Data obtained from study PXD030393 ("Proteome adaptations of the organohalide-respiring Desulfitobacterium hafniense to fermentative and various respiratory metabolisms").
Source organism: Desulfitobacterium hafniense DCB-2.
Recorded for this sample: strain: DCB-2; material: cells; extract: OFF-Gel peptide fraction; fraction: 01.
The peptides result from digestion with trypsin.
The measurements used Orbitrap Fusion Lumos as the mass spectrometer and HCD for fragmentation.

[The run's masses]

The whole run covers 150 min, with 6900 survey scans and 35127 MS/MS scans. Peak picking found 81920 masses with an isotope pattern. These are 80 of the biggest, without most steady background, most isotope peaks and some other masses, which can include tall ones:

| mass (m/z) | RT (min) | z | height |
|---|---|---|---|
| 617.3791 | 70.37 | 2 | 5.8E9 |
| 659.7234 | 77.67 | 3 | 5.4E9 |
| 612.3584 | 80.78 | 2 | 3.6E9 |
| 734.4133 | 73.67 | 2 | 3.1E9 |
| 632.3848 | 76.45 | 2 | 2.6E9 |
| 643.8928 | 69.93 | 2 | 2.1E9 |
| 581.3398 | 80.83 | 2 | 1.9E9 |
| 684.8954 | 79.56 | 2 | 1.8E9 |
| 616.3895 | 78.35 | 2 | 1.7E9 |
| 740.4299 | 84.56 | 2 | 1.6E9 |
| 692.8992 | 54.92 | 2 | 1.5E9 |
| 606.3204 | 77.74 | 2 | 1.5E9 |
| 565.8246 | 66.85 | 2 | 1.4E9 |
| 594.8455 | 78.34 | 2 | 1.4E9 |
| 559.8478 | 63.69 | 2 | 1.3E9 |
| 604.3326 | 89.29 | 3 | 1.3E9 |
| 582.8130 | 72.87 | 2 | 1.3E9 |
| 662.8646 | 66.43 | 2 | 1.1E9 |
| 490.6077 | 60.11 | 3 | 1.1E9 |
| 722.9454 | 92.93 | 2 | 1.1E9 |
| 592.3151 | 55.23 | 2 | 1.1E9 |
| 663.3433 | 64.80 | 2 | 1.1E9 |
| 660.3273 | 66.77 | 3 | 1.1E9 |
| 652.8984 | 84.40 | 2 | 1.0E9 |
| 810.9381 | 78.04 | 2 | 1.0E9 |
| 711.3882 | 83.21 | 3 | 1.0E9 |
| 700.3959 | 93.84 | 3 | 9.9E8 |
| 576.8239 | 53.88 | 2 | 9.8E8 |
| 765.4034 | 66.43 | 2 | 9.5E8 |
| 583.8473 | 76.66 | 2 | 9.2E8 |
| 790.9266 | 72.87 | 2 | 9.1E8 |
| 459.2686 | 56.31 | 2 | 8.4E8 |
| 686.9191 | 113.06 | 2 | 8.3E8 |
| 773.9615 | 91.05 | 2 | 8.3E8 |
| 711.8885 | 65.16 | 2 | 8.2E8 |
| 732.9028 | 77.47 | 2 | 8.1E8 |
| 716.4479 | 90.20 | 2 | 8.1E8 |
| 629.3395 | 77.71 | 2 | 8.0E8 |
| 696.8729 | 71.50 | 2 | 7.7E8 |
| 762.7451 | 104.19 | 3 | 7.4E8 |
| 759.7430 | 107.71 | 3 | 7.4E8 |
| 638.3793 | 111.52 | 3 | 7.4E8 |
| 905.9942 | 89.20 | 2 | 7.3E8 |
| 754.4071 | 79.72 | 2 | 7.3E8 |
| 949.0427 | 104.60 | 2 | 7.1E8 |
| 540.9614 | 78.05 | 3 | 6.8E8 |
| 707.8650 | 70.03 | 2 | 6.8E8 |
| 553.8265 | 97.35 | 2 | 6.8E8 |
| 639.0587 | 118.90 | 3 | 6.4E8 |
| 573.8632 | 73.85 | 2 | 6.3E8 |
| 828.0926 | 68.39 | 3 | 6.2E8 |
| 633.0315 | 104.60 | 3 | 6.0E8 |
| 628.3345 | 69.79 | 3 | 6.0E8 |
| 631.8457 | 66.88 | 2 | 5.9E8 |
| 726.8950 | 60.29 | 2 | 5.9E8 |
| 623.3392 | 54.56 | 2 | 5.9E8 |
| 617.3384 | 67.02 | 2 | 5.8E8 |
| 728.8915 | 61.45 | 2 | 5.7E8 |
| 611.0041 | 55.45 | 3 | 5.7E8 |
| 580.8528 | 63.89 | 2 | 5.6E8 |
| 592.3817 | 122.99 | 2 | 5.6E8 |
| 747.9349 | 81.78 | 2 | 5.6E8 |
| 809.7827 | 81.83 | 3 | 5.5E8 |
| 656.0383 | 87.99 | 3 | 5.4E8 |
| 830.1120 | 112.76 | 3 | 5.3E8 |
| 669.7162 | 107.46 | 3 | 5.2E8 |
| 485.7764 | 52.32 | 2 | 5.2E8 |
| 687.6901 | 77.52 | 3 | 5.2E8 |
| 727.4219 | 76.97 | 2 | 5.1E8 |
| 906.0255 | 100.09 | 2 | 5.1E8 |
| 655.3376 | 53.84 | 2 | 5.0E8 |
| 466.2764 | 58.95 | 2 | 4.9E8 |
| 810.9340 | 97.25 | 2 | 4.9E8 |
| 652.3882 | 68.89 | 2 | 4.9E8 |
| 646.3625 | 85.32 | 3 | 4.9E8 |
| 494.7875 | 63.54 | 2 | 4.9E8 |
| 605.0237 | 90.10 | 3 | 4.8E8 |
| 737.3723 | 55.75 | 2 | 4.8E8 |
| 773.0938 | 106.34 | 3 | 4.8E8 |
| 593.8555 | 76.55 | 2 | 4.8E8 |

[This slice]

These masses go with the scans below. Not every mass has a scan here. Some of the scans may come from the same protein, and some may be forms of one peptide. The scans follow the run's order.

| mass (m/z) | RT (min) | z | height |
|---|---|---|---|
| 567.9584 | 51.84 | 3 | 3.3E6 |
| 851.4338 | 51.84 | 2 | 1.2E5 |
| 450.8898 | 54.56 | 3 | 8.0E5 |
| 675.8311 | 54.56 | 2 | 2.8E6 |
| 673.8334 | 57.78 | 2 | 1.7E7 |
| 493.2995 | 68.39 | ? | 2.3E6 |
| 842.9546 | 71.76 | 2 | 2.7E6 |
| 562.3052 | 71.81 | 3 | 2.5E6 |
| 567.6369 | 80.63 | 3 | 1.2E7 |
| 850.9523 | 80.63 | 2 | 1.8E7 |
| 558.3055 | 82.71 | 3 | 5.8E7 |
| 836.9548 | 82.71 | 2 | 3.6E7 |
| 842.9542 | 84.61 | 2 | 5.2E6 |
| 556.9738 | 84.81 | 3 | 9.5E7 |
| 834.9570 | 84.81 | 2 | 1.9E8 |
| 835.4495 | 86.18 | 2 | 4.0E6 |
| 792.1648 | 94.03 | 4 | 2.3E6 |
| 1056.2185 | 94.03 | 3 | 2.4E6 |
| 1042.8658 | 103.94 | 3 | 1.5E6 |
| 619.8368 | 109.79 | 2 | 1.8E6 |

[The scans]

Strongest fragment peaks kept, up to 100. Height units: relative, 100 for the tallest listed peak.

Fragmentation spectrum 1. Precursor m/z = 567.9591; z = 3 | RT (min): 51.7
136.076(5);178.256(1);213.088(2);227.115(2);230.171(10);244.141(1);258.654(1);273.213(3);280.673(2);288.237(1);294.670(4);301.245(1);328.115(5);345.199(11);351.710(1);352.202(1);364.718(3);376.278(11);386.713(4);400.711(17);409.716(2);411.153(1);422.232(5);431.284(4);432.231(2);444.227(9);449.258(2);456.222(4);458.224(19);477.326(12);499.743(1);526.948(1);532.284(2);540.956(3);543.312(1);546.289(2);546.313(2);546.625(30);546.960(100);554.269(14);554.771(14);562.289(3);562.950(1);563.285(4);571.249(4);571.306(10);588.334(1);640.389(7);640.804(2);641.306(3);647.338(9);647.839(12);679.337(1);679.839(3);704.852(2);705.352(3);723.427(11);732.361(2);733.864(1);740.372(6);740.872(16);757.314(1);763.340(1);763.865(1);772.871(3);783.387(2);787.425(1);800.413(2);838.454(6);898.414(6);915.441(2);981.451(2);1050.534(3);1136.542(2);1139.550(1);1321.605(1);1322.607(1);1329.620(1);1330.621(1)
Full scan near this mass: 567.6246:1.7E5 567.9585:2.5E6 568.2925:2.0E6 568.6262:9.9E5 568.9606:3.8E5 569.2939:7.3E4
Peak labels: 136.076 immonium Y, 230.171 whole tag, 294.670 b3++, 328.115 int. PDD, 345.199 b1+, 376.278 y1+, 400.711 b5++, 432.231 b2+, 456.222 int. SRPD, 458.224 b6++, 477.326 y2+, 546.625 parent-CH4SO+++, 571.306 b3-NH3+, 588.334 b3+, 640.389 y3+, 647.338 y9-CH4SO++, 647.839 y9-CH4SO++ isotope, 679.337 y9++, 723.427 y4-CH4SO+, 783.387 b5-NH3+, 787.425 y4+, 800.413 b5+, 838.454 y5-CH4SO+, 898.414 b6-NH3+, 915.441 b6+, 1050.534 y7-CH4SO+
Best hit: [+229.1629]-DSRPDDM[+15.9949]YTK[+229.1629], 99%
Source protein: Rhodanese domain protein (Dhaf_3866, B8FS94)

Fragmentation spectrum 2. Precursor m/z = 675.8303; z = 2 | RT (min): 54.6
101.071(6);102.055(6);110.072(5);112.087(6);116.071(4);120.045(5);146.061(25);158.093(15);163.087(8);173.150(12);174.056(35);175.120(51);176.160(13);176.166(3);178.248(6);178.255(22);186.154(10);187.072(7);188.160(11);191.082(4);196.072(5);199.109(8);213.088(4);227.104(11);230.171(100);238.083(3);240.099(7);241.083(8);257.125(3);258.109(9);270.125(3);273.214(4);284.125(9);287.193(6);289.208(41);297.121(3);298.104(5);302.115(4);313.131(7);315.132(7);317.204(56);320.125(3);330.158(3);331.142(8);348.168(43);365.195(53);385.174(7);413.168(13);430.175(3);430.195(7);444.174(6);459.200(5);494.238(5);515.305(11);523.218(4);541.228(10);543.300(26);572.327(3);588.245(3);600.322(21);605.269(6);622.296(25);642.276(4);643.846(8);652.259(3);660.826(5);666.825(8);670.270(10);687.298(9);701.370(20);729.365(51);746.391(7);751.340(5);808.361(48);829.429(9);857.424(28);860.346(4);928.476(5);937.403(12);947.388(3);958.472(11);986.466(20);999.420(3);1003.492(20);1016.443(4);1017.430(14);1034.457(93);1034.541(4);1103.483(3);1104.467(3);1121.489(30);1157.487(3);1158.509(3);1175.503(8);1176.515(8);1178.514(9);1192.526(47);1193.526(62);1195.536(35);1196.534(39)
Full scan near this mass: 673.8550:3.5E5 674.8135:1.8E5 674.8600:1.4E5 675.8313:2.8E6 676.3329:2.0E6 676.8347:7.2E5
Peak labels: 101.071 immonium Q, 102.055 immonium E, 112.087 immonium R-NH3, 158.093 y1-NH3+, 175.120 y1+, 187.072 int. EG, 199.109 int. PE-CO, 227.104 int. PE, 230.171 whole tag, 240.099 int. EQ-H2O, 258.109 int. EQ, 284.125 int. PEG, 289.208 a1+, 297.121 int. GEQ-H2O, 302.115 int. EW[+3.9949]-H2O, 315.132 int. GEQ, 317.204 b1+, 320.125 int. EW[+3.9949], 348.168 y2-NH3+, 365.195 y2+, 413.168 int. PEGE, 444.174 int. EGEQ, 494.238 y3+, 515.305 a3+, 541.228 int. PEGEQ, 543.300 b3+, 572.327 a4+, 600.322 b4+, 605.269 y4-NH3+, 622.296 y4+, 666.825 parent-H2O++, 670.270 int. PEGEQE, 701.370 a5+, 729.365 b5+, 751.340 y5+, 808.361 y6+, 829.429 a6+, 857.424 b6+, 937.403 y7+, 958.472 a7+, 986.466 b7+, 1016.443 y8-H2O+, 1017.430 y8-NH3+, 1034.457 y8+
Best hit: [+229.1629]-SPEGEQEW[+3.9949]R, 90%
Source protein: Probable septum site-determining protein MinC (minC, B8FUT2)

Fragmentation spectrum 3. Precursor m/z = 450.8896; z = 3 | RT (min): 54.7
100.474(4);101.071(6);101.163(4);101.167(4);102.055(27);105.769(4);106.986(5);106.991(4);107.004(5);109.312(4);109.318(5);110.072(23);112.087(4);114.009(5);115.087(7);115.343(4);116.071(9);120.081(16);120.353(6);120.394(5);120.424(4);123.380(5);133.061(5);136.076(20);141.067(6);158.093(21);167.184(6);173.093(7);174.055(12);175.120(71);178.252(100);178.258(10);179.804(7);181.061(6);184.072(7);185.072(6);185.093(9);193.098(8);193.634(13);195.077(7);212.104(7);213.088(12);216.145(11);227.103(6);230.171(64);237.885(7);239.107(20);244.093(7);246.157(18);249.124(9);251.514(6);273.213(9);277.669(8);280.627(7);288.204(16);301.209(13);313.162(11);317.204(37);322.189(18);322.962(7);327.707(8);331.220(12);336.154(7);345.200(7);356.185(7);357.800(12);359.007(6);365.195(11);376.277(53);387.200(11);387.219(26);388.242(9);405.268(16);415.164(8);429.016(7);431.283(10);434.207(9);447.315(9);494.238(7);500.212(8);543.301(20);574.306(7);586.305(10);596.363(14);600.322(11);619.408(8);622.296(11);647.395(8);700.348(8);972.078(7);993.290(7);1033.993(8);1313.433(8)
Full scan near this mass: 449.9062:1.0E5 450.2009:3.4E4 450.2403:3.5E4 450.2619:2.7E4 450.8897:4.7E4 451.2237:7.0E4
Same neutral mass as scan 2, in a different charge state and at about the same time. Recurring here: that scan's b1+, b3+, b4+, y1+, y2+, y3+ and y4+.
Peak labels: 101.071 immonium Q, 102.055 immonium E, 112.087 immonium R-NH3, 158.093 y1-NH3+, 175.120 y1+, 230.171 whole tag, 239.107 y3-NH3++, 317.204 b1+, 365.195 y2+, 494.238 y3+, 543.301 b3+, 600.322 b4+, 622.296 y4+
Best hit: [+229.1629]-SPEGEQEW[+3.9949]R, 90%
Source protein: Probable septum site-determining protein MinC (minC, B8FUT2)

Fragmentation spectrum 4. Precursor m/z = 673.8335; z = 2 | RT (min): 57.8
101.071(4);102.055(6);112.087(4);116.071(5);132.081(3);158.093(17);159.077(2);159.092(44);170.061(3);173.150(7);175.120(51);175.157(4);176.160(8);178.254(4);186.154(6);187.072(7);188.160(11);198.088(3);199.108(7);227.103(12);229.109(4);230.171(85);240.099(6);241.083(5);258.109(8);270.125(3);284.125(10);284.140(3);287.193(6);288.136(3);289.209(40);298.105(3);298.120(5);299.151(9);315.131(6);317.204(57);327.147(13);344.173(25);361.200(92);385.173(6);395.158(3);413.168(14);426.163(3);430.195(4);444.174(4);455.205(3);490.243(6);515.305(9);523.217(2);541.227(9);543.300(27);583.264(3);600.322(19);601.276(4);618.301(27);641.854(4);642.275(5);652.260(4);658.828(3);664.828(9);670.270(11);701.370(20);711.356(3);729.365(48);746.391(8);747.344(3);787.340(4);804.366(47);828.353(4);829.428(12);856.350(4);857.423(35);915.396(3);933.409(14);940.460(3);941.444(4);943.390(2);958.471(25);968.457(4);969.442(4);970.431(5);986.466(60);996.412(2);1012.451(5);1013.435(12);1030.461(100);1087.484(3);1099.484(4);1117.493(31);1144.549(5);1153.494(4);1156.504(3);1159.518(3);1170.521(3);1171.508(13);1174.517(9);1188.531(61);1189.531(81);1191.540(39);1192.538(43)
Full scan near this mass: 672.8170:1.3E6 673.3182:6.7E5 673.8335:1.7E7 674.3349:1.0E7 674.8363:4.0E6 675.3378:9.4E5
Against scan 2, this peptide measures about 3.99 Da lighter. The peaks in common include that scan's b1+, b3+, b4+, b5+, b6+, b7+ and y1+. Shifted by that mass: that scan's y2+ to 361.200, y3+ to 490.243, y4+ to 618.301, y5+ to 747.344, y6+ to 804.366.
Peak labels: 101.071 immonium Q, 102.055 immonium E, 112.087 immonium R-NH3, 158.093 y1-NH3+, 159.077 int. EG-CO, 159.092 immonium W, 175.120 y1+, 187.072 int. EG, 199.108 int. PE-CO, 227.103 int. PE, 230.171 whole tag, 240.099 int. EQ-H2O, 258.109 int. EQ, 284.125 int. PEG, 289.209 a1+, 315.131 int. GEQ, 317.204 b1+, 344.173 y2-NH3+, 361.200 y2+, 413.168 int. PEGE, 444.174 int. EGEQ, 490.243 y3+, 515.305 a3+, 541.227 int. PEGEQ, 543.300 b3+, 600.322 b4+, 601.276 y4-NH3+, 618.301 y4+, 664.828 parent-H2O++, 670.270 int. PEGEQE, 701.370 a5+, 711.356 b5-H2O+, 729.365 b5+, 747.344 y5+, 787.340 y6-NH3+, 804.366 y6+, 829.428 a6+, 857.423 b6+, 915.396 y7-H2O+, 933.409 y7+, 958.471 a7+, 968.457 b7-H2O+, 969.442 b7-NH3+, 986.466 b7+, 1012.451 y8-H2O+, 1013.435 y8-NH3+, 1030.461 y8+
Best hit: [+229.1629]-SPEGEQEWR, 99%
Source protein: Probable septum site-determining protein MinC (minC, B8FUT2)

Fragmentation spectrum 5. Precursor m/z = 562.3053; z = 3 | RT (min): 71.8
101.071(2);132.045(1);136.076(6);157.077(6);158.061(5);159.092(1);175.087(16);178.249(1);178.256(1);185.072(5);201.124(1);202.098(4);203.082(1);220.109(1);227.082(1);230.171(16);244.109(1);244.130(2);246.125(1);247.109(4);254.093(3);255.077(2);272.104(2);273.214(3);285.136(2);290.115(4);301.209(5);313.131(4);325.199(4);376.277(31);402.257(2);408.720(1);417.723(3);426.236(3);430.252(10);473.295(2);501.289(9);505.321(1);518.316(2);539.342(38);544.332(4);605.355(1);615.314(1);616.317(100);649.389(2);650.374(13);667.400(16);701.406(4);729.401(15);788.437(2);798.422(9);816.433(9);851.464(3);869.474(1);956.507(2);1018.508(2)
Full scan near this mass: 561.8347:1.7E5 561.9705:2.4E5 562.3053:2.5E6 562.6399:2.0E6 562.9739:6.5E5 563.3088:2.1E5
Peak labels: 101.071 immonium Q, 136.076 immonium Y, 159.092 immonium W, 201.124 int. IS, 230.171 whole tag, 272.104 int. SW[+15.9949]-H2O, 273.214 a1+, 290.115 int. SW[+15.9949], 301.209 b1+, 376.277 y1+, 402.257 a2+, 430.252 b2+, 473.295 a3+, 501.289 b3+, 539.342 y2+, 616.317 b4+, 649.389 y3-H2O+, 650.374 y3-NH3+, 667.400 y3+, 701.406 a5+, 729.401 b5+, 788.437 a6+, 798.422 b6-H2O+, 816.433 b6+, 851.464 y4-H2O+, 869.474 y4+, 956.507 y5+, 1018.508 b7+
Best hit: [+229.1629]-AEADISW[+15.9949]QYK[+229.1629], 90%
Source protein: Rhodanese domain protein (Dhaf_3866, B8FS94)

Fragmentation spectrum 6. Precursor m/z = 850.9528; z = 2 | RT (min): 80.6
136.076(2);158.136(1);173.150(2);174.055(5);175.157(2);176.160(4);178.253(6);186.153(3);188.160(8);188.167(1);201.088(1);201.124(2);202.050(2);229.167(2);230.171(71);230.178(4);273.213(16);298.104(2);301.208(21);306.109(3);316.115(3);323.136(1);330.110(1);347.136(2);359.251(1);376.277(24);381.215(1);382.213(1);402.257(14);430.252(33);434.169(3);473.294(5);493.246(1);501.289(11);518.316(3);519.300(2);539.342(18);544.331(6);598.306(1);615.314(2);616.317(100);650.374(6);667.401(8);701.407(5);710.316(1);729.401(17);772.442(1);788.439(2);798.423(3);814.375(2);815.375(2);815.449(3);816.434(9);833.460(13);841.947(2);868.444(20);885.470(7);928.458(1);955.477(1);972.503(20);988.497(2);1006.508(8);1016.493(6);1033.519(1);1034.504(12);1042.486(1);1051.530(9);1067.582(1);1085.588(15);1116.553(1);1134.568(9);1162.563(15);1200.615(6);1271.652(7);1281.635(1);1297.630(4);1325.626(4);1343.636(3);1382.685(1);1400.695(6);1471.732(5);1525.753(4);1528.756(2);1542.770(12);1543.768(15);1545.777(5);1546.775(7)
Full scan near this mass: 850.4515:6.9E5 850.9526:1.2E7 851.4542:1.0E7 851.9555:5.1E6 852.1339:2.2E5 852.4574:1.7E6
Against scan 5, this peptide measures about 16.00 Da heavier. The peaks in common include scan 5's b2+, b3+, b4+, b5+, b6+, y1+, y2+ and y3+. Shifted by that mass: that scan's b7+ to 1034.504, y4+ to 885.470, y5+ to 972.503.
Peak labels: 136.076 immonium Y, 201.088 int. EA, 201.124 int. IS, 230.171 whole tag, 273.213 a1+, 298.104 int. EAD-H2O, 301.208 b1+, 306.109 int. SW[+31.9898], 316.115 int. EAD, 347.136 int. W[+31.9898]Q, 359.251 y1-NH3+, 376.277 y1+, 402.257 a2+, 430.252 b2+, 434.169 int. SW[+31.9898]Q, 473.294 a3+, 501.289 b3+, 539.342 y2+, 598.306 b4-H2O+, 616.317 b4+, 650.374 y3-NH3+, 667.401 y3+, 701.407 a5+, 729.401 b5+, 788.439 a6+, 798.423 b6-H2O+, 816.434 b6+, 841.947 parent-H2O++, 868.444 y4-NH3+, 885.470 y4+, 955.477 y5-NH3+, 972.503 y5+, 1006.508 a7+, 1016.493 b7-H2O+, 1034.504 b7+, 1067.582 y6-H2O+, 1085.588 y6+, 1134.568 a8+, 1162.563 b8+, 1200.615 y7+, 1271.652 y8+, 1297.630 a9+, 1325.626 b9+, 1382.685 y9-H2O+, 1400.695 y9+
Best hit: [+229.1629]-AEADISW[+31.9898]QYK[+229.1629], 90%
Source protein: Rhodanese domain protein (Dhaf_3866, B8FS94)

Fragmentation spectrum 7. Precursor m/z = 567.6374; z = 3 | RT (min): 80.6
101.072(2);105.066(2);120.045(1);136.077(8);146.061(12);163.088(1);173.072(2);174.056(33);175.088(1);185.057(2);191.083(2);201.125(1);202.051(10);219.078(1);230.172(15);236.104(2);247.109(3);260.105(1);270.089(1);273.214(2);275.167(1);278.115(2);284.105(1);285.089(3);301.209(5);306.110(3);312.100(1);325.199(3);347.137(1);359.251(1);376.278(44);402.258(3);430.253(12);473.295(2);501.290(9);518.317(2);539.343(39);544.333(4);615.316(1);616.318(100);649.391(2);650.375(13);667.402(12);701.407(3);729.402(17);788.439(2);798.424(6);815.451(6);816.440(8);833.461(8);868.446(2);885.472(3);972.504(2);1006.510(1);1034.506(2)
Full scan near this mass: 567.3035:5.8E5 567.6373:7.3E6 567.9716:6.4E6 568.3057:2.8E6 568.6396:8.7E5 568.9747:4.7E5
The same neutral mass as scan 6, in a different charge state and at about the same time. Recurring here: that scan's b5+, b6+, b7+, y1+, y2+, y3+, y4+ and y5+.
Peak labels: 101.072 immonium Q, 136.077 immonium Y, 201.125 int. IS, 230.172 whole tag, 273.214 a1+, 278.115 int. SW[+31.9898]-CO, 301.209 b1+, 306.110 int. SW[+31.9898], 347.137 int. W[+31.9898]Q, 359.251 y1-NH3+, 376.278 y1+, 402.258 a2+, 430.253 b2+, 473.295 a3+, 501.290 b3+, 539.343 y2+, 616.318 b4+, 649.391 y3-H2O+, 650.375 y3-NH3+, 667.402 y3+, 701.407 a5+, 729.402 b5+, 788.439 a6+, 798.424 b6-H2O+, 816.440 b6+, 868.446 y4-NH3+, 885.472 y4+, 972.504 y5+, 1006.510 a7+, 1034.506 b7+
Best hit: [+229.1629]-AEADISW[+31.9898]QYK[+229.1629], 90%
Source protein: Rhodanese domain protein (Dhaf_3866, B8FS94)

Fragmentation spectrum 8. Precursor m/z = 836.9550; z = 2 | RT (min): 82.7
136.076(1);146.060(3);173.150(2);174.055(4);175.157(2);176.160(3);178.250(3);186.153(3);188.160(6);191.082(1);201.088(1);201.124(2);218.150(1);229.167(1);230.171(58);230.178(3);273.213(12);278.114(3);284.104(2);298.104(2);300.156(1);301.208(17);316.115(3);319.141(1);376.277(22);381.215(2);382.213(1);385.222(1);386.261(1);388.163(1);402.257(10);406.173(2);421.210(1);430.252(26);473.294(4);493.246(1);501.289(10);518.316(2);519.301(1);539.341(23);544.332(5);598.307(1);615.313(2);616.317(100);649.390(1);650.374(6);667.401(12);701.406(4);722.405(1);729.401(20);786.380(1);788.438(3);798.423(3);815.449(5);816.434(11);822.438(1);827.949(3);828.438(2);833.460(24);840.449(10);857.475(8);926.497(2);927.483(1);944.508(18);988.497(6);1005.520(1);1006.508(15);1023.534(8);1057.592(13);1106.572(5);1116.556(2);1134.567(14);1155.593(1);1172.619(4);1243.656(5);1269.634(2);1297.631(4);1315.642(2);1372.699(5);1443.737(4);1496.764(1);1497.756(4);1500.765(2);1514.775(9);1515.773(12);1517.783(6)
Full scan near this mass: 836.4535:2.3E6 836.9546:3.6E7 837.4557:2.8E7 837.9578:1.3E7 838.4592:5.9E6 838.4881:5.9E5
Relative to scan 5, the neutral mass is about 12.00 Da lighter. Recurring here: scan 5's b2+, b3+, b4+, b5+, b6+, y1+, y2+ and y3+. Shifted by that mass: scan 5's b7+ to 1006.508, y4+ to 857.475, y5+ to 944.508.
Peak labels: 136.076 immonium Y, 201.088 int. EA, 201.124 int. IS, 230.171 whole tag, 273.213 a1+, 278.114 int. SW[+3.9949], 298.104 int. EAD-H2O, 300.156 int. ADI, 301.208 b1+, 316.115 int. EAD, 319.141 int. W[+3.9949]Q, 376.277 y1+, 388.163 int. SW[+3.9949]Q-H2O, 402.257 a2+, 406.173 int. SW[+3.9949]Q, 430.252 b2+, 473.294 a3+, 501.289 b3+, 539.341 y2+, 598.307 b4-H2O+, 616.317 b4+, 649.390 y3-H2O+, 650.374 y3-NH3+, 667.401 y3+, 701.406 a5+, 729.401 b5+, 788.438 a6+, 798.423 b6-H2O+, 816.434 b6+, 827.949 parent-H2O++, 828.438 parent-NH3++, 840.449 y4-NH3+, 857.475 y4+, 926.497 y5-H2O+, 927.483 y5-NH3+, 944.508 y5+, 988.497 b7-H2O+, 1006.508 b7+, 1057.592 y6+, 1106.572 a8+, 1116.556 b8-H2O+, 1134.567 b8+, 1155.593 y7-NH3+, 1172.619 y7+, 1243.656 y8+, 1269.634 a9+, 1297.631 b9+, 1372.699 y9+
Best hit: [+229.1629]-AEADISW[+3.9949]QYK[+229.1629], 90%
Source protein: Rhodanese domain protein (Dhaf_3866, B8FS94)

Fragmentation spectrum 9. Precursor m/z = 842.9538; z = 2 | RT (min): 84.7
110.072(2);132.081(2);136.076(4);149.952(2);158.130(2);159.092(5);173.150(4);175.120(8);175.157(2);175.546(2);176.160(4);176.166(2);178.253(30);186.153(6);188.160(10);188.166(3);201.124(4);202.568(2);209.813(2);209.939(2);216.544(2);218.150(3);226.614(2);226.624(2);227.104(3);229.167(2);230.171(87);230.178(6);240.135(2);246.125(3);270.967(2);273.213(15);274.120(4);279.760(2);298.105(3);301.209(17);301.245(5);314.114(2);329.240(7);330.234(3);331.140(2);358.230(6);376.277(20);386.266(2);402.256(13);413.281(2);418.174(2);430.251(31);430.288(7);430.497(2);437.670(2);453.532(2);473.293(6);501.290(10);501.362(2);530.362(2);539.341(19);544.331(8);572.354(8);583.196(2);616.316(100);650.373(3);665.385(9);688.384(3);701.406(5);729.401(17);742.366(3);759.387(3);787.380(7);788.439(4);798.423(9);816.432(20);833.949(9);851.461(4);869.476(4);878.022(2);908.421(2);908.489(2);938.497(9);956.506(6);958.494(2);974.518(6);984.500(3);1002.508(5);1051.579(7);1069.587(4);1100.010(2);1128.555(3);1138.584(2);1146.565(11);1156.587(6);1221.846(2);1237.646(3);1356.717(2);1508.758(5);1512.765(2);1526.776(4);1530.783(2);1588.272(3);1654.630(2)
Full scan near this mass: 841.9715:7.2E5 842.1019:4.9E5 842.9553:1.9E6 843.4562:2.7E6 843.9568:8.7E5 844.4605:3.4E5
Peak labels: 136.076 immonium Y, 159.092 immonium W, 201.124 int. IS, 230.171 whole tag, 273.213 a1+, 301.209 b1+, 331.140 int. W[+15.9949]Q, 376.277 y1+, 402.256 a2+, 418.174 int. SW[+15.9949]Q, 430.251 b2+, 473.293 a3+, 501.290 b3+, 539.341 y2+, 616.316 b4+, 650.373 y3-NH3+, 701.406 a5+, 729.401 b5+, 788.439 a6+, 798.423 b6-H2O+, 816.432 b6+, 833.949 parent-H2O++, 851.461 y4-H2O+, 869.476 y4+, 938.497 y5-H2O+, 956.506 y5+, 1051.579 y6-H2O+, 1069.587 y6+, 1128.555 b8-H2O+, 1146.565 b8+, 1237.646 y8-H2O+
Best hit: [+229.1629]-AEADISW[+15.9949]QYK[+229.1629], 25%
Source protein: Rhodanese domain protein (Dhaf_3866, B8FS94), if the peptide is right

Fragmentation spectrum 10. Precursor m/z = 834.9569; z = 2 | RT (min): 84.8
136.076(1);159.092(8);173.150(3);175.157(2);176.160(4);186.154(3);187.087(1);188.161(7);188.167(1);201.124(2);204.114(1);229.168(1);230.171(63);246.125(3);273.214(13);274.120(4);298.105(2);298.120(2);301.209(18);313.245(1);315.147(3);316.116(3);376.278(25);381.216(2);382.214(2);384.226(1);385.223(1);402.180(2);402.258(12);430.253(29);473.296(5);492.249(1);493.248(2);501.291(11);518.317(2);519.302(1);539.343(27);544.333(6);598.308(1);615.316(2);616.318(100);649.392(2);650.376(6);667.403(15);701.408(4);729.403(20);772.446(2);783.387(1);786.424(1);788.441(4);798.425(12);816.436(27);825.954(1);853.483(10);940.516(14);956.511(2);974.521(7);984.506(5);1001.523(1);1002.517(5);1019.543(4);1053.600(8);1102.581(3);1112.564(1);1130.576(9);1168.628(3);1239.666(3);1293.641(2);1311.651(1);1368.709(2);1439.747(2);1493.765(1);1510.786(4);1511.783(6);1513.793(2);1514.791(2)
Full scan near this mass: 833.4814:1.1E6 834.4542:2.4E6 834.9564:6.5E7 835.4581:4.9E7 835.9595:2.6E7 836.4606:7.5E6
Compared with scan 8, the neutral mass is about 4.00 Da lighter. Shared peaks include that scan's b2+, b3+, b4+, b5+, b6+, y1+, y2+ and y3+. Shifted by that mass: scan 8's b7+ to 1002.517, b8+ to 1130.576, b9+ to 1293.641, y4+ to 853.483, y5+ to 940.516.
Peak labels: 136.076 immonium Y, 159.092 immonium W, 201.124 int. IS, 230.171 whole tag, 246.125 int. SW-CO, 273.214 a1+, 274.120 int. SW, 298.105 int. EAD-H2O, 301.209 b1+, 315.147 int. WQ, 316.116 int. EAD, 376.278 y1+, 402.180 int. SWQ, 402.258 a2+, 430.253 b2+, 473.296 a3+, 501.291 b3+, 539.343 y2+, 598.308 b4-H2O+, 616.318 b4+, 649.392 y3-H2O+, 650.376 y3-NH3+, 667.403 y3+, 701.408 a5+, 729.403 b5+, 788.441 a6+, 798.425 b6-H2O+, 816.436 b6+, 825.954 parent-H2O++, 853.483 y4+, 940.516 y5+, 974.521 a7+, 984.506 b7-H2O+, 1002.517 b7+, 1053.600 y6+, 1102.581 a8+, 1112.564 b8-H2O+, 1130.576 b8+, 1168.628 y7+, 1239.666 y8+, 1293.641 b9+, 1368.709 y9+
Best hit: [+229.1629]-AEADISWQYK[+229.1629], 99%
Source protein: Rhodanese domain protein (Dhaf_3866, B8FS94)

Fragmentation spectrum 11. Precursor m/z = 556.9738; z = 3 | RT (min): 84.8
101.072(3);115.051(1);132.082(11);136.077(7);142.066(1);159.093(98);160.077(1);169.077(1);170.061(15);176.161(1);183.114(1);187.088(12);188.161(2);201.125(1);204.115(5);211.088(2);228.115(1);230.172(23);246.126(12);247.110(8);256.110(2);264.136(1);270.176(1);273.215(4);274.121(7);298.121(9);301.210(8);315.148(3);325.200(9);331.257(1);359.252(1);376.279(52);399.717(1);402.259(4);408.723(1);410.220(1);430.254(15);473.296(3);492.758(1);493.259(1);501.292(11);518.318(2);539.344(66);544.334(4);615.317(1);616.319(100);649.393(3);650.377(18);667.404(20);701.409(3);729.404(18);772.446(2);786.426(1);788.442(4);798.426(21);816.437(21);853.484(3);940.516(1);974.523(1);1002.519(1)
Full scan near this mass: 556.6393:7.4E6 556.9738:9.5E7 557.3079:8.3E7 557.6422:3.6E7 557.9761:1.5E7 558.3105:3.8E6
The same neutral mass as scan 10, in a different charge state and at about the same time. The peaks in common include scan 10's b5+, b6+, b7+, y1+, y2+, y3+, y4+ and y5+.
Peak labels: 101.072 immonium Q, 136.077 immonium Y, 159.093 immonium W, 183.114 int. IS-H2O, 201.125 int. IS, 230.172 whole tag, 246.126 int. SW-CO, 256.110 int. SW-H2O, 270.176 y2++, 273.215 a1+, 274.121 int. SW, 301.210 b1+, 315.148 int. WQ, 359.252 y1-NH3+, 376.279 y1+, 402.259 a2+, 430.254 b2+, 473.296 a3+, 501.292 b3+, 539.344 y2+, 616.319 b4+, 649.393 y3-H2O+, 650.377 y3-NH3+, 667.404 y3+, 701.409 a5+, 729.404 b5+, 788.442 a6+, 798.426 b6-H2O+, 816.437 b6+, 853.484 y4+, 940.516 y5+, 974.523 a7+, 1002.519 b7+
Best hit: [+229.1629]-AEADISWQYK[+229.1629], 99%
Source protein: Rhodanese domain protein (Dhaf_3866, B8FS94)

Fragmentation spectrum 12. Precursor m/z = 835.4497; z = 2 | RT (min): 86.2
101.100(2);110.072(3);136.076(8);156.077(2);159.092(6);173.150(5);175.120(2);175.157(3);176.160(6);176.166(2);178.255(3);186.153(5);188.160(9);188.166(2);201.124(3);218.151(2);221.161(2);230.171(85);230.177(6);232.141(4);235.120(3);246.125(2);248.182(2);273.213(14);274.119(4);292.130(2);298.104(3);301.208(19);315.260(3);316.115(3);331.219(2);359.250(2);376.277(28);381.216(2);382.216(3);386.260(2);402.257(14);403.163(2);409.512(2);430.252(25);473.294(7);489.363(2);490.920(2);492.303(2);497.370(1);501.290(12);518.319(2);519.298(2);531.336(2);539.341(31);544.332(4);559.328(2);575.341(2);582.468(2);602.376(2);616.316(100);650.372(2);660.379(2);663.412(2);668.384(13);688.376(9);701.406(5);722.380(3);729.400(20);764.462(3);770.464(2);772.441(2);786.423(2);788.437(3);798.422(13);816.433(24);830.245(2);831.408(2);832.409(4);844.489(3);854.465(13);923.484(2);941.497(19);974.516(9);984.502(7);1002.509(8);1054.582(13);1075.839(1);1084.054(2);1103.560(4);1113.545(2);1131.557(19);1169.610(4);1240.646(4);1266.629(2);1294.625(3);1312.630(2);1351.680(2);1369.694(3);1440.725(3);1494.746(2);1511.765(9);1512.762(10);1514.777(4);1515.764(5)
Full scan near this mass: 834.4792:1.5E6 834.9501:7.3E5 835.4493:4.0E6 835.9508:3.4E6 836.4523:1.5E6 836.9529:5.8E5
Against scan 11, this peptide measures about 0.99 Da heavier. The peaks in common include scan 11's b2+, b3+, b4+, b5+, b6+, b7+, y1+ and y2+. Shifted by that mass: that scan's y3+ to 668.384, y4+ to 854.465, y5+ to 941.497.
Peak labels: 136.076 immonium Y, 159.092 immonium W, 201.124 int. IS, 230.171 whole tag, 246.125 int. SW-CO, 273.213 a1+, 274.119 int. SW, 298.104 int. EAD-H2O, 301.208 b1+, 316.115 int. EAD, 359.250 y1-NH3+, 376.277 y1+, 402.257 a2+, 403.163 int. SWQ[+0.9840], 430.252 b2+, 473.294 a3+, 501.290 b3+, 539.341 y2+, 616.316 b4+, 650.372 y3-H2O+, 668.384 y3+, 701.406 a5+, 729.400 b5+, 788.437 a6+, 798.422 b6-H2O+, 816.433 b6+, 854.465 y4+, 923.484 y5-H2O+, 941.497 y5+, 974.516 a7+, 984.502 b7-H2O+, 1002.509 b7+, 1054.582 y6+, 1103.560 a8+, 1113.545 b8-H2O+, 1131.557 b8+, 1169.610 y7+, 1240.646 y8+, 1266.629 a9+, 1294.625 b9+, 1351.680 y9-H2O+, 1369.694 y9+
Best hit: [+229.1629]-AEADISWQ[+0.9840]YK[+229.1629], 99%
Source protein: Rhodanese domain protein (Dhaf_3866, B8FS94)

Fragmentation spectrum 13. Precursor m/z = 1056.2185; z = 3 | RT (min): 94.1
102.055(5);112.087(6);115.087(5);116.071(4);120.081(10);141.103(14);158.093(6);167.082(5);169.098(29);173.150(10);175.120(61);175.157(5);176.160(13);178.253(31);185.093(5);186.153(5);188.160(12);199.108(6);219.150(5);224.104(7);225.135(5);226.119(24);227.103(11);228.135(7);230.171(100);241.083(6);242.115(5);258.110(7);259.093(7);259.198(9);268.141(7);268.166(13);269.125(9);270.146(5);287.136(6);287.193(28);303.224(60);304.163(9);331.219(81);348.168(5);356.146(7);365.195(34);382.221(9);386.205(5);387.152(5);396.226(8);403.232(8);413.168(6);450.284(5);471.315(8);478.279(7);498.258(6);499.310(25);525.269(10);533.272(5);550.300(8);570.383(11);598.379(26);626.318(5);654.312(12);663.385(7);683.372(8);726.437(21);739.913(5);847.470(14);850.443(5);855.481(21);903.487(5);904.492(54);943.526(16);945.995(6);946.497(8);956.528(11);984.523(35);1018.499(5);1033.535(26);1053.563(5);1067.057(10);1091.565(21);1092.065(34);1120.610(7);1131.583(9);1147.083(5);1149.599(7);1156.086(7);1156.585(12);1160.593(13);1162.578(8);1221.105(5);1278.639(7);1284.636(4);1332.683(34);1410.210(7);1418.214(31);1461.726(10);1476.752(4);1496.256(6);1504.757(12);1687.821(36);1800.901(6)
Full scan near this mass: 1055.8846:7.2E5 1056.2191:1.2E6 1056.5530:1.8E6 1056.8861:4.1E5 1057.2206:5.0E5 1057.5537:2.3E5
Peak labels: 102.055 immonium E, 112.087 immonium R-NH3, 120.081 immonium F, 141.103 int. PA-CO, 158.093 y1-NH3+, 167.082 int. PS-H2O, 169.098 int. PA, 175.120 y1+, 185.093 int. PS, 199.108 int. EP-CO, 224.104 int. GPS-H2O, 226.119 int. PQ, 227.103 int. EP, 228.135 int. VQ, 230.171 whole tag, 241.083 int. EE-H2O, 242.115 int. GPS, 258.110 int. QE, 259.093 int. EE, 268.166 int. PAV, 287.136 y2-NH3+, 303.224 a1+, 304.163 y2+, 331.219 b1+, 356.146 int. EEP, 382.221 int. PQR, 386.205 y3-NH3+, 387.152 int. QEE, 396.226 int. PAVQ, 403.232 y3+, 413.168 int. PEEG, 471.315 a3+, 499.310 b3+, 525.269 int. PAVQE, 533.272 y4-NH3+, 550.300 y4+, 570.383 a4+, 598.379 b4+, 654.312 int. PAVQEE, 663.385 y5+, 683.372 b10++, 726.437 b5+, 739.913 b11++, 847.470 y7+, 855.481 b6+, 904.492 y8+, 945.995 b15++, 946.497 b15++ isotope, 956.528 a7+, 984.523 b7+, 1033.535 y9+, 1067.057 b17++, 1091.565 y19++, 1092.065 y19++ isotope, 1131.583 b18++, 1147.083 y20-H2O++, 1156.086 y20++, 1156.585 y20++ isotope, 1162.578 y10+, 1284.636 y22++, 1332.683 y12+, 1418.214 y25++, 1461.726 y13+, 1496.256 b25++, 1687.821 y15+, 1800.901 y16+
Best hit: [+229.1629]-TPAVQEEPQRIPEEGLEEGPSLFVER at M+1, 99%
Source protein: Probable septum site-determining protein MinC (minC, B8FUT2)

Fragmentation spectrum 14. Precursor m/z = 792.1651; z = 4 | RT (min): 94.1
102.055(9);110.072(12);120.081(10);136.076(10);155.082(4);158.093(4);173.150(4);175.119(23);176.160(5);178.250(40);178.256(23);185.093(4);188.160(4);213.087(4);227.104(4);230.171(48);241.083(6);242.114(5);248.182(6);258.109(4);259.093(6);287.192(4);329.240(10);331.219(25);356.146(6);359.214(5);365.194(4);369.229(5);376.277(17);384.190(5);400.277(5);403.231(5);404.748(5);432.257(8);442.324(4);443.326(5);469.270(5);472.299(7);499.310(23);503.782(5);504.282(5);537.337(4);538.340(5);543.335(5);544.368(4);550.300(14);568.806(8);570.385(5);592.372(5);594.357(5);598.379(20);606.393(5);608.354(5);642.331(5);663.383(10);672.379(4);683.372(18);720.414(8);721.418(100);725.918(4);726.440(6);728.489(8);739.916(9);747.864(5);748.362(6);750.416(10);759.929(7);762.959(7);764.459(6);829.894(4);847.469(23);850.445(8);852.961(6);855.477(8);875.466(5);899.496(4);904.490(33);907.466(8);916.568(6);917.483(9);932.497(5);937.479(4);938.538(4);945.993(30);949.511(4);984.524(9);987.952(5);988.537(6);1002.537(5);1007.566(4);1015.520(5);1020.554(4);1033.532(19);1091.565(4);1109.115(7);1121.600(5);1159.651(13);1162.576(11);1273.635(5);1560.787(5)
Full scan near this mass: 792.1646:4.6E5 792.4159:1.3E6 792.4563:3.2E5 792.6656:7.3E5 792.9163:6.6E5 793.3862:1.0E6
Peak labels: 102.055 immonium E, 120.081 immonium F, 158.093 y1-NH3+, 175.119 y1+, 230.171 whole tag, 242.114 int. GPS, 331.219 b1+, 356.146 int. EEP, 400.277 a2+, 403.231 y3+, 499.310 b3+, 550.300 y4+, 570.385 a4+, 598.379 b4+, 663.383 y5+, 683.372 b10++, 726.440 b5+, 739.916 b11++, 750.416 y6+, 847.469 y7+, 852.961 b13++, 855.477 b6+, 904.490 y8+, 917.483 b14++, 937.479 b15-NH3++, 945.993 b15++, 984.524 b7+, 1002.537 b16++, 1015.520 y9-H2O+, 1033.532 y9+, 1091.565 y19++, 1162.576 y10+
Best hit: [+229.1629]-TPAVQEEPQRIPEEGLEEGPSLFVER, 99%
Source protein: Probable septum site-determining protein MinC (minC, B8FUT2)

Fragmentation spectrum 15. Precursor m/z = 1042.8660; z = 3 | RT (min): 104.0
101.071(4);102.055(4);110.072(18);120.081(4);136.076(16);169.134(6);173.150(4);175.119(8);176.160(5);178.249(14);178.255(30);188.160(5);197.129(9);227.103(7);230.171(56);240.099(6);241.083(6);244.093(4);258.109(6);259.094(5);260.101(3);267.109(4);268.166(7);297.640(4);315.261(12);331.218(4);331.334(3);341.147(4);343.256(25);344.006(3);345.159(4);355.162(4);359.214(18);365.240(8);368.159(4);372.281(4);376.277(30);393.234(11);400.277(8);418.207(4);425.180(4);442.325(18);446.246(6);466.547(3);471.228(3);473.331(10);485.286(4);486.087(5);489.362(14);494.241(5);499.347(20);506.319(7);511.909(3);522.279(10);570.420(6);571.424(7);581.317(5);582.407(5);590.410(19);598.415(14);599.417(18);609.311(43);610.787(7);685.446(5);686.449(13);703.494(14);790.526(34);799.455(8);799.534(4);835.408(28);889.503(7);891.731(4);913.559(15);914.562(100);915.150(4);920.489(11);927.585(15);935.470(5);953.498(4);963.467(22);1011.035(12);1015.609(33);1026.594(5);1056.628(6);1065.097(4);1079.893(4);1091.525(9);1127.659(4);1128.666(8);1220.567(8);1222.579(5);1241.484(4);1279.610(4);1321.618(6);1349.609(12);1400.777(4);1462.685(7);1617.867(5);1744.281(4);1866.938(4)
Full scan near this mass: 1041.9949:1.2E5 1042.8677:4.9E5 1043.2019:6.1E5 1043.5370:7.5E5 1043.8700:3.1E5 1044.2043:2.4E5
Peak labels: 101.071 immonium Q, 102.055 immonium E, 110.072 immonium H, 136.076 immonium Y, 230.171 whole tag, 331.218 a1+, 345.159 int. C[+57.0215]LA, 355.162 int. PEQ, 359.214 b1+, 376.277 y1+, 425.180 int. AEHS, 489.362 y2+, 522.279 b2+, 581.317 a3+, 590.410 y3+, 609.311 b3+, 703.494 y4+, 790.526 y5+, 835.408 b5+, 927.585 y6+, 935.470 a6+, 963.467 b6+, 1056.628 y7+, 1091.525 b7+, 1127.659 y8+, 1220.567 b8+, 1321.618 a9+, 1349.609 b9+, 1400.777 y10+, 1462.685 b10+
Best hit: [+229.1629]-EYSPEQQEELTYC[+57.0215]LAEHSLTLK[+229.1629], 99%
Source protein: Probable septum site-determining protein MinC (minC, B8FUT2)

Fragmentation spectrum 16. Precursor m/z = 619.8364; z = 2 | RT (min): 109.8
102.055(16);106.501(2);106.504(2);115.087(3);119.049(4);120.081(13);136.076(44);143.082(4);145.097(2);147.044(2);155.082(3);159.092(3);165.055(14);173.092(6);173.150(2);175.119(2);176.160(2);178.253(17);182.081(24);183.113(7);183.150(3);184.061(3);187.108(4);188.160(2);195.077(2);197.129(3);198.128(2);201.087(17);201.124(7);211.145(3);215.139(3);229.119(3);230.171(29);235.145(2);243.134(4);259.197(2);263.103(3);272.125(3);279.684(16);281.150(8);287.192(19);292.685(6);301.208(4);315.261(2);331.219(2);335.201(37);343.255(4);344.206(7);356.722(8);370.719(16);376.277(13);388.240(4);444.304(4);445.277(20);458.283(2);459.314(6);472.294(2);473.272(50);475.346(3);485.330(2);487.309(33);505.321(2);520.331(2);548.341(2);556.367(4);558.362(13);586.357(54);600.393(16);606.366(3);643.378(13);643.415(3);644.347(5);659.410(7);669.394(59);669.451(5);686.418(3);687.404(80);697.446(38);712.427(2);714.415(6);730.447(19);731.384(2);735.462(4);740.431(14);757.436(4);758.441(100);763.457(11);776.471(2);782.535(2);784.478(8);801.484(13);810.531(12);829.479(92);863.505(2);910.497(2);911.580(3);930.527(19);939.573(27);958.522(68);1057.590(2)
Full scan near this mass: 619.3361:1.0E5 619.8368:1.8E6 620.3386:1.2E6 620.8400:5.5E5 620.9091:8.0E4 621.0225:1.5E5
Peak labels: 102.055 immonium E, 115.087 int. AA-CO, 136.076 immonium Y, 143.082 int. AA, 145.097 int. TA-CO, 155.082 int. TA-H2O, 159.092 immonium W, 173.092 int. TA, 182.081 y1+, 197.129 int. LT-H2O, 201.087 int. AE, 201.124 int. EV-CO, 215.139 int. LT, 229.119 int. EV, 230.171 whole tag, 259.197 a1+, 272.125 int. AAE, 281.150 y2+, 287.192 b1+, 445.277 a2+, 473.272 b2+, 558.362 a3+, 586.357 b3+, 659.410 a4+, 669.394 b4-H2O+, 687.404 b4+, 730.447 a5+, 740.431 b5-H2O+, 758.441 b5+, 801.484 a6+, 829.479 b6+, 930.527 a7+, 958.522 b7+, 1057.590 b8+
Best hit: [+229.1629]-GWLTAAEVY, 99%
Source protein: Probable septum site-determining protein MinC (minC, B8FUT2)

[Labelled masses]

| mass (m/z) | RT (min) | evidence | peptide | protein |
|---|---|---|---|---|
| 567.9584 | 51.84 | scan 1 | [+229.1629]-DSRPDDM[+15.9949]YTK[+229.1629] | Rhodanese domain protein (B8FS94) |
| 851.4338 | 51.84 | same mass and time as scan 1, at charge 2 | [+229.1629]-DSRPDDM[+15.9949]YTK[+229.1629] | Rhodanese domain protein (B8FS94) |
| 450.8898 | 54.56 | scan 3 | [+229.1629]-SPEGEQEW[+3.9949]R | minC |
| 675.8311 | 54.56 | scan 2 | [+229.1629]-SPEGEQEW[+3.9949]R | minC |
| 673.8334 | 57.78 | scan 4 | [+229.1629]-SPEGEQEWR | minC |
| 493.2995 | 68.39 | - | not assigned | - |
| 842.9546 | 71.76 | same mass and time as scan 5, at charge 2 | [+229.1629]-AEADISW[+15.9949]QYK[+229.1629] | Rhodanese domain protein (B8FS94) |
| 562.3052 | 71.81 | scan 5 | [+229.1629]-AEADISW[+15.9949]QYK[+229.1629] | Rhodanese domain protein (B8FS94) |
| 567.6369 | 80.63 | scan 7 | [+229.1629]-AEADISW[+31.9898]QYK[+229.1629] | Rhodanese domain protein (B8FS94) |
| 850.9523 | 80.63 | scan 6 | [+229.1629]-AEADISW[+31.9898]QYK[+229.1629] | Rhodanese domain protein (B8FS94) |
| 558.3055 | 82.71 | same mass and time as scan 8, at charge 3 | [+229.1629]-AEADISW[+3.9949]QYK[+229.1629] | Rhodanese domain protein (B8FS94) |
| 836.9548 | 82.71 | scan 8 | [+229.1629]-AEADISW[+3.9949]QYK[+229.1629] | Rhodanese domain protein (B8FS94) |
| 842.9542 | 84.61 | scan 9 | [+229.1629]-AEADISW[+15.9949]QYK[+229.1629] (only a guess) | Rhodanese domain protein (B8FS94), if the peptide is right |
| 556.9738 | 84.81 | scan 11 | [+229.1629]-AEADISWQYK[+229.1629] | Rhodanese domain protein (B8FS94) |
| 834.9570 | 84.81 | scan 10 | [+229.1629]-AEADISWQYK[+229.1629] | Rhodanese domain protein (B8FS94) |
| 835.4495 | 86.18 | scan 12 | [+229.1629]-AEADISWQ[+0.9840]YK[+229.1629] | Rhodanese domain protein (B8FS94) |
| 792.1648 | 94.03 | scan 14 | [+229.1629]-TPAVQEEPQRIPEEGLEEGPSLFVER | minC |
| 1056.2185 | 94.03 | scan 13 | [+229.1629]-TPAVQEEPQRIPEEGLEEGPSLFVER at M+1 | minC |
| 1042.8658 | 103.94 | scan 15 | [+229.1629]-EYSPEQQEELTYC[+57.0215]LAEHSLTLK[+229.1629] | minC |
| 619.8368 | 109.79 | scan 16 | [+229.1629]-GWLTAAEVY | minC |

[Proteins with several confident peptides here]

- Scans 1, 5, 6, 7, 8, 10, 11 and 12: 2 peptides of Rhodanese domain protein (Dhaf_3866, B8FS94). These scans cover residues 39-48 and 67-76 of its 166 residues. Scan 9 may belong here too.
- Scans 2, 3, 4, 13, 14, 15 and 16: 4 peptides of Probable septum site-determining protein MinC (minC, B8FUT2). These scans cover residues 57-87, 93-118 and 191-199 of its 228 residues.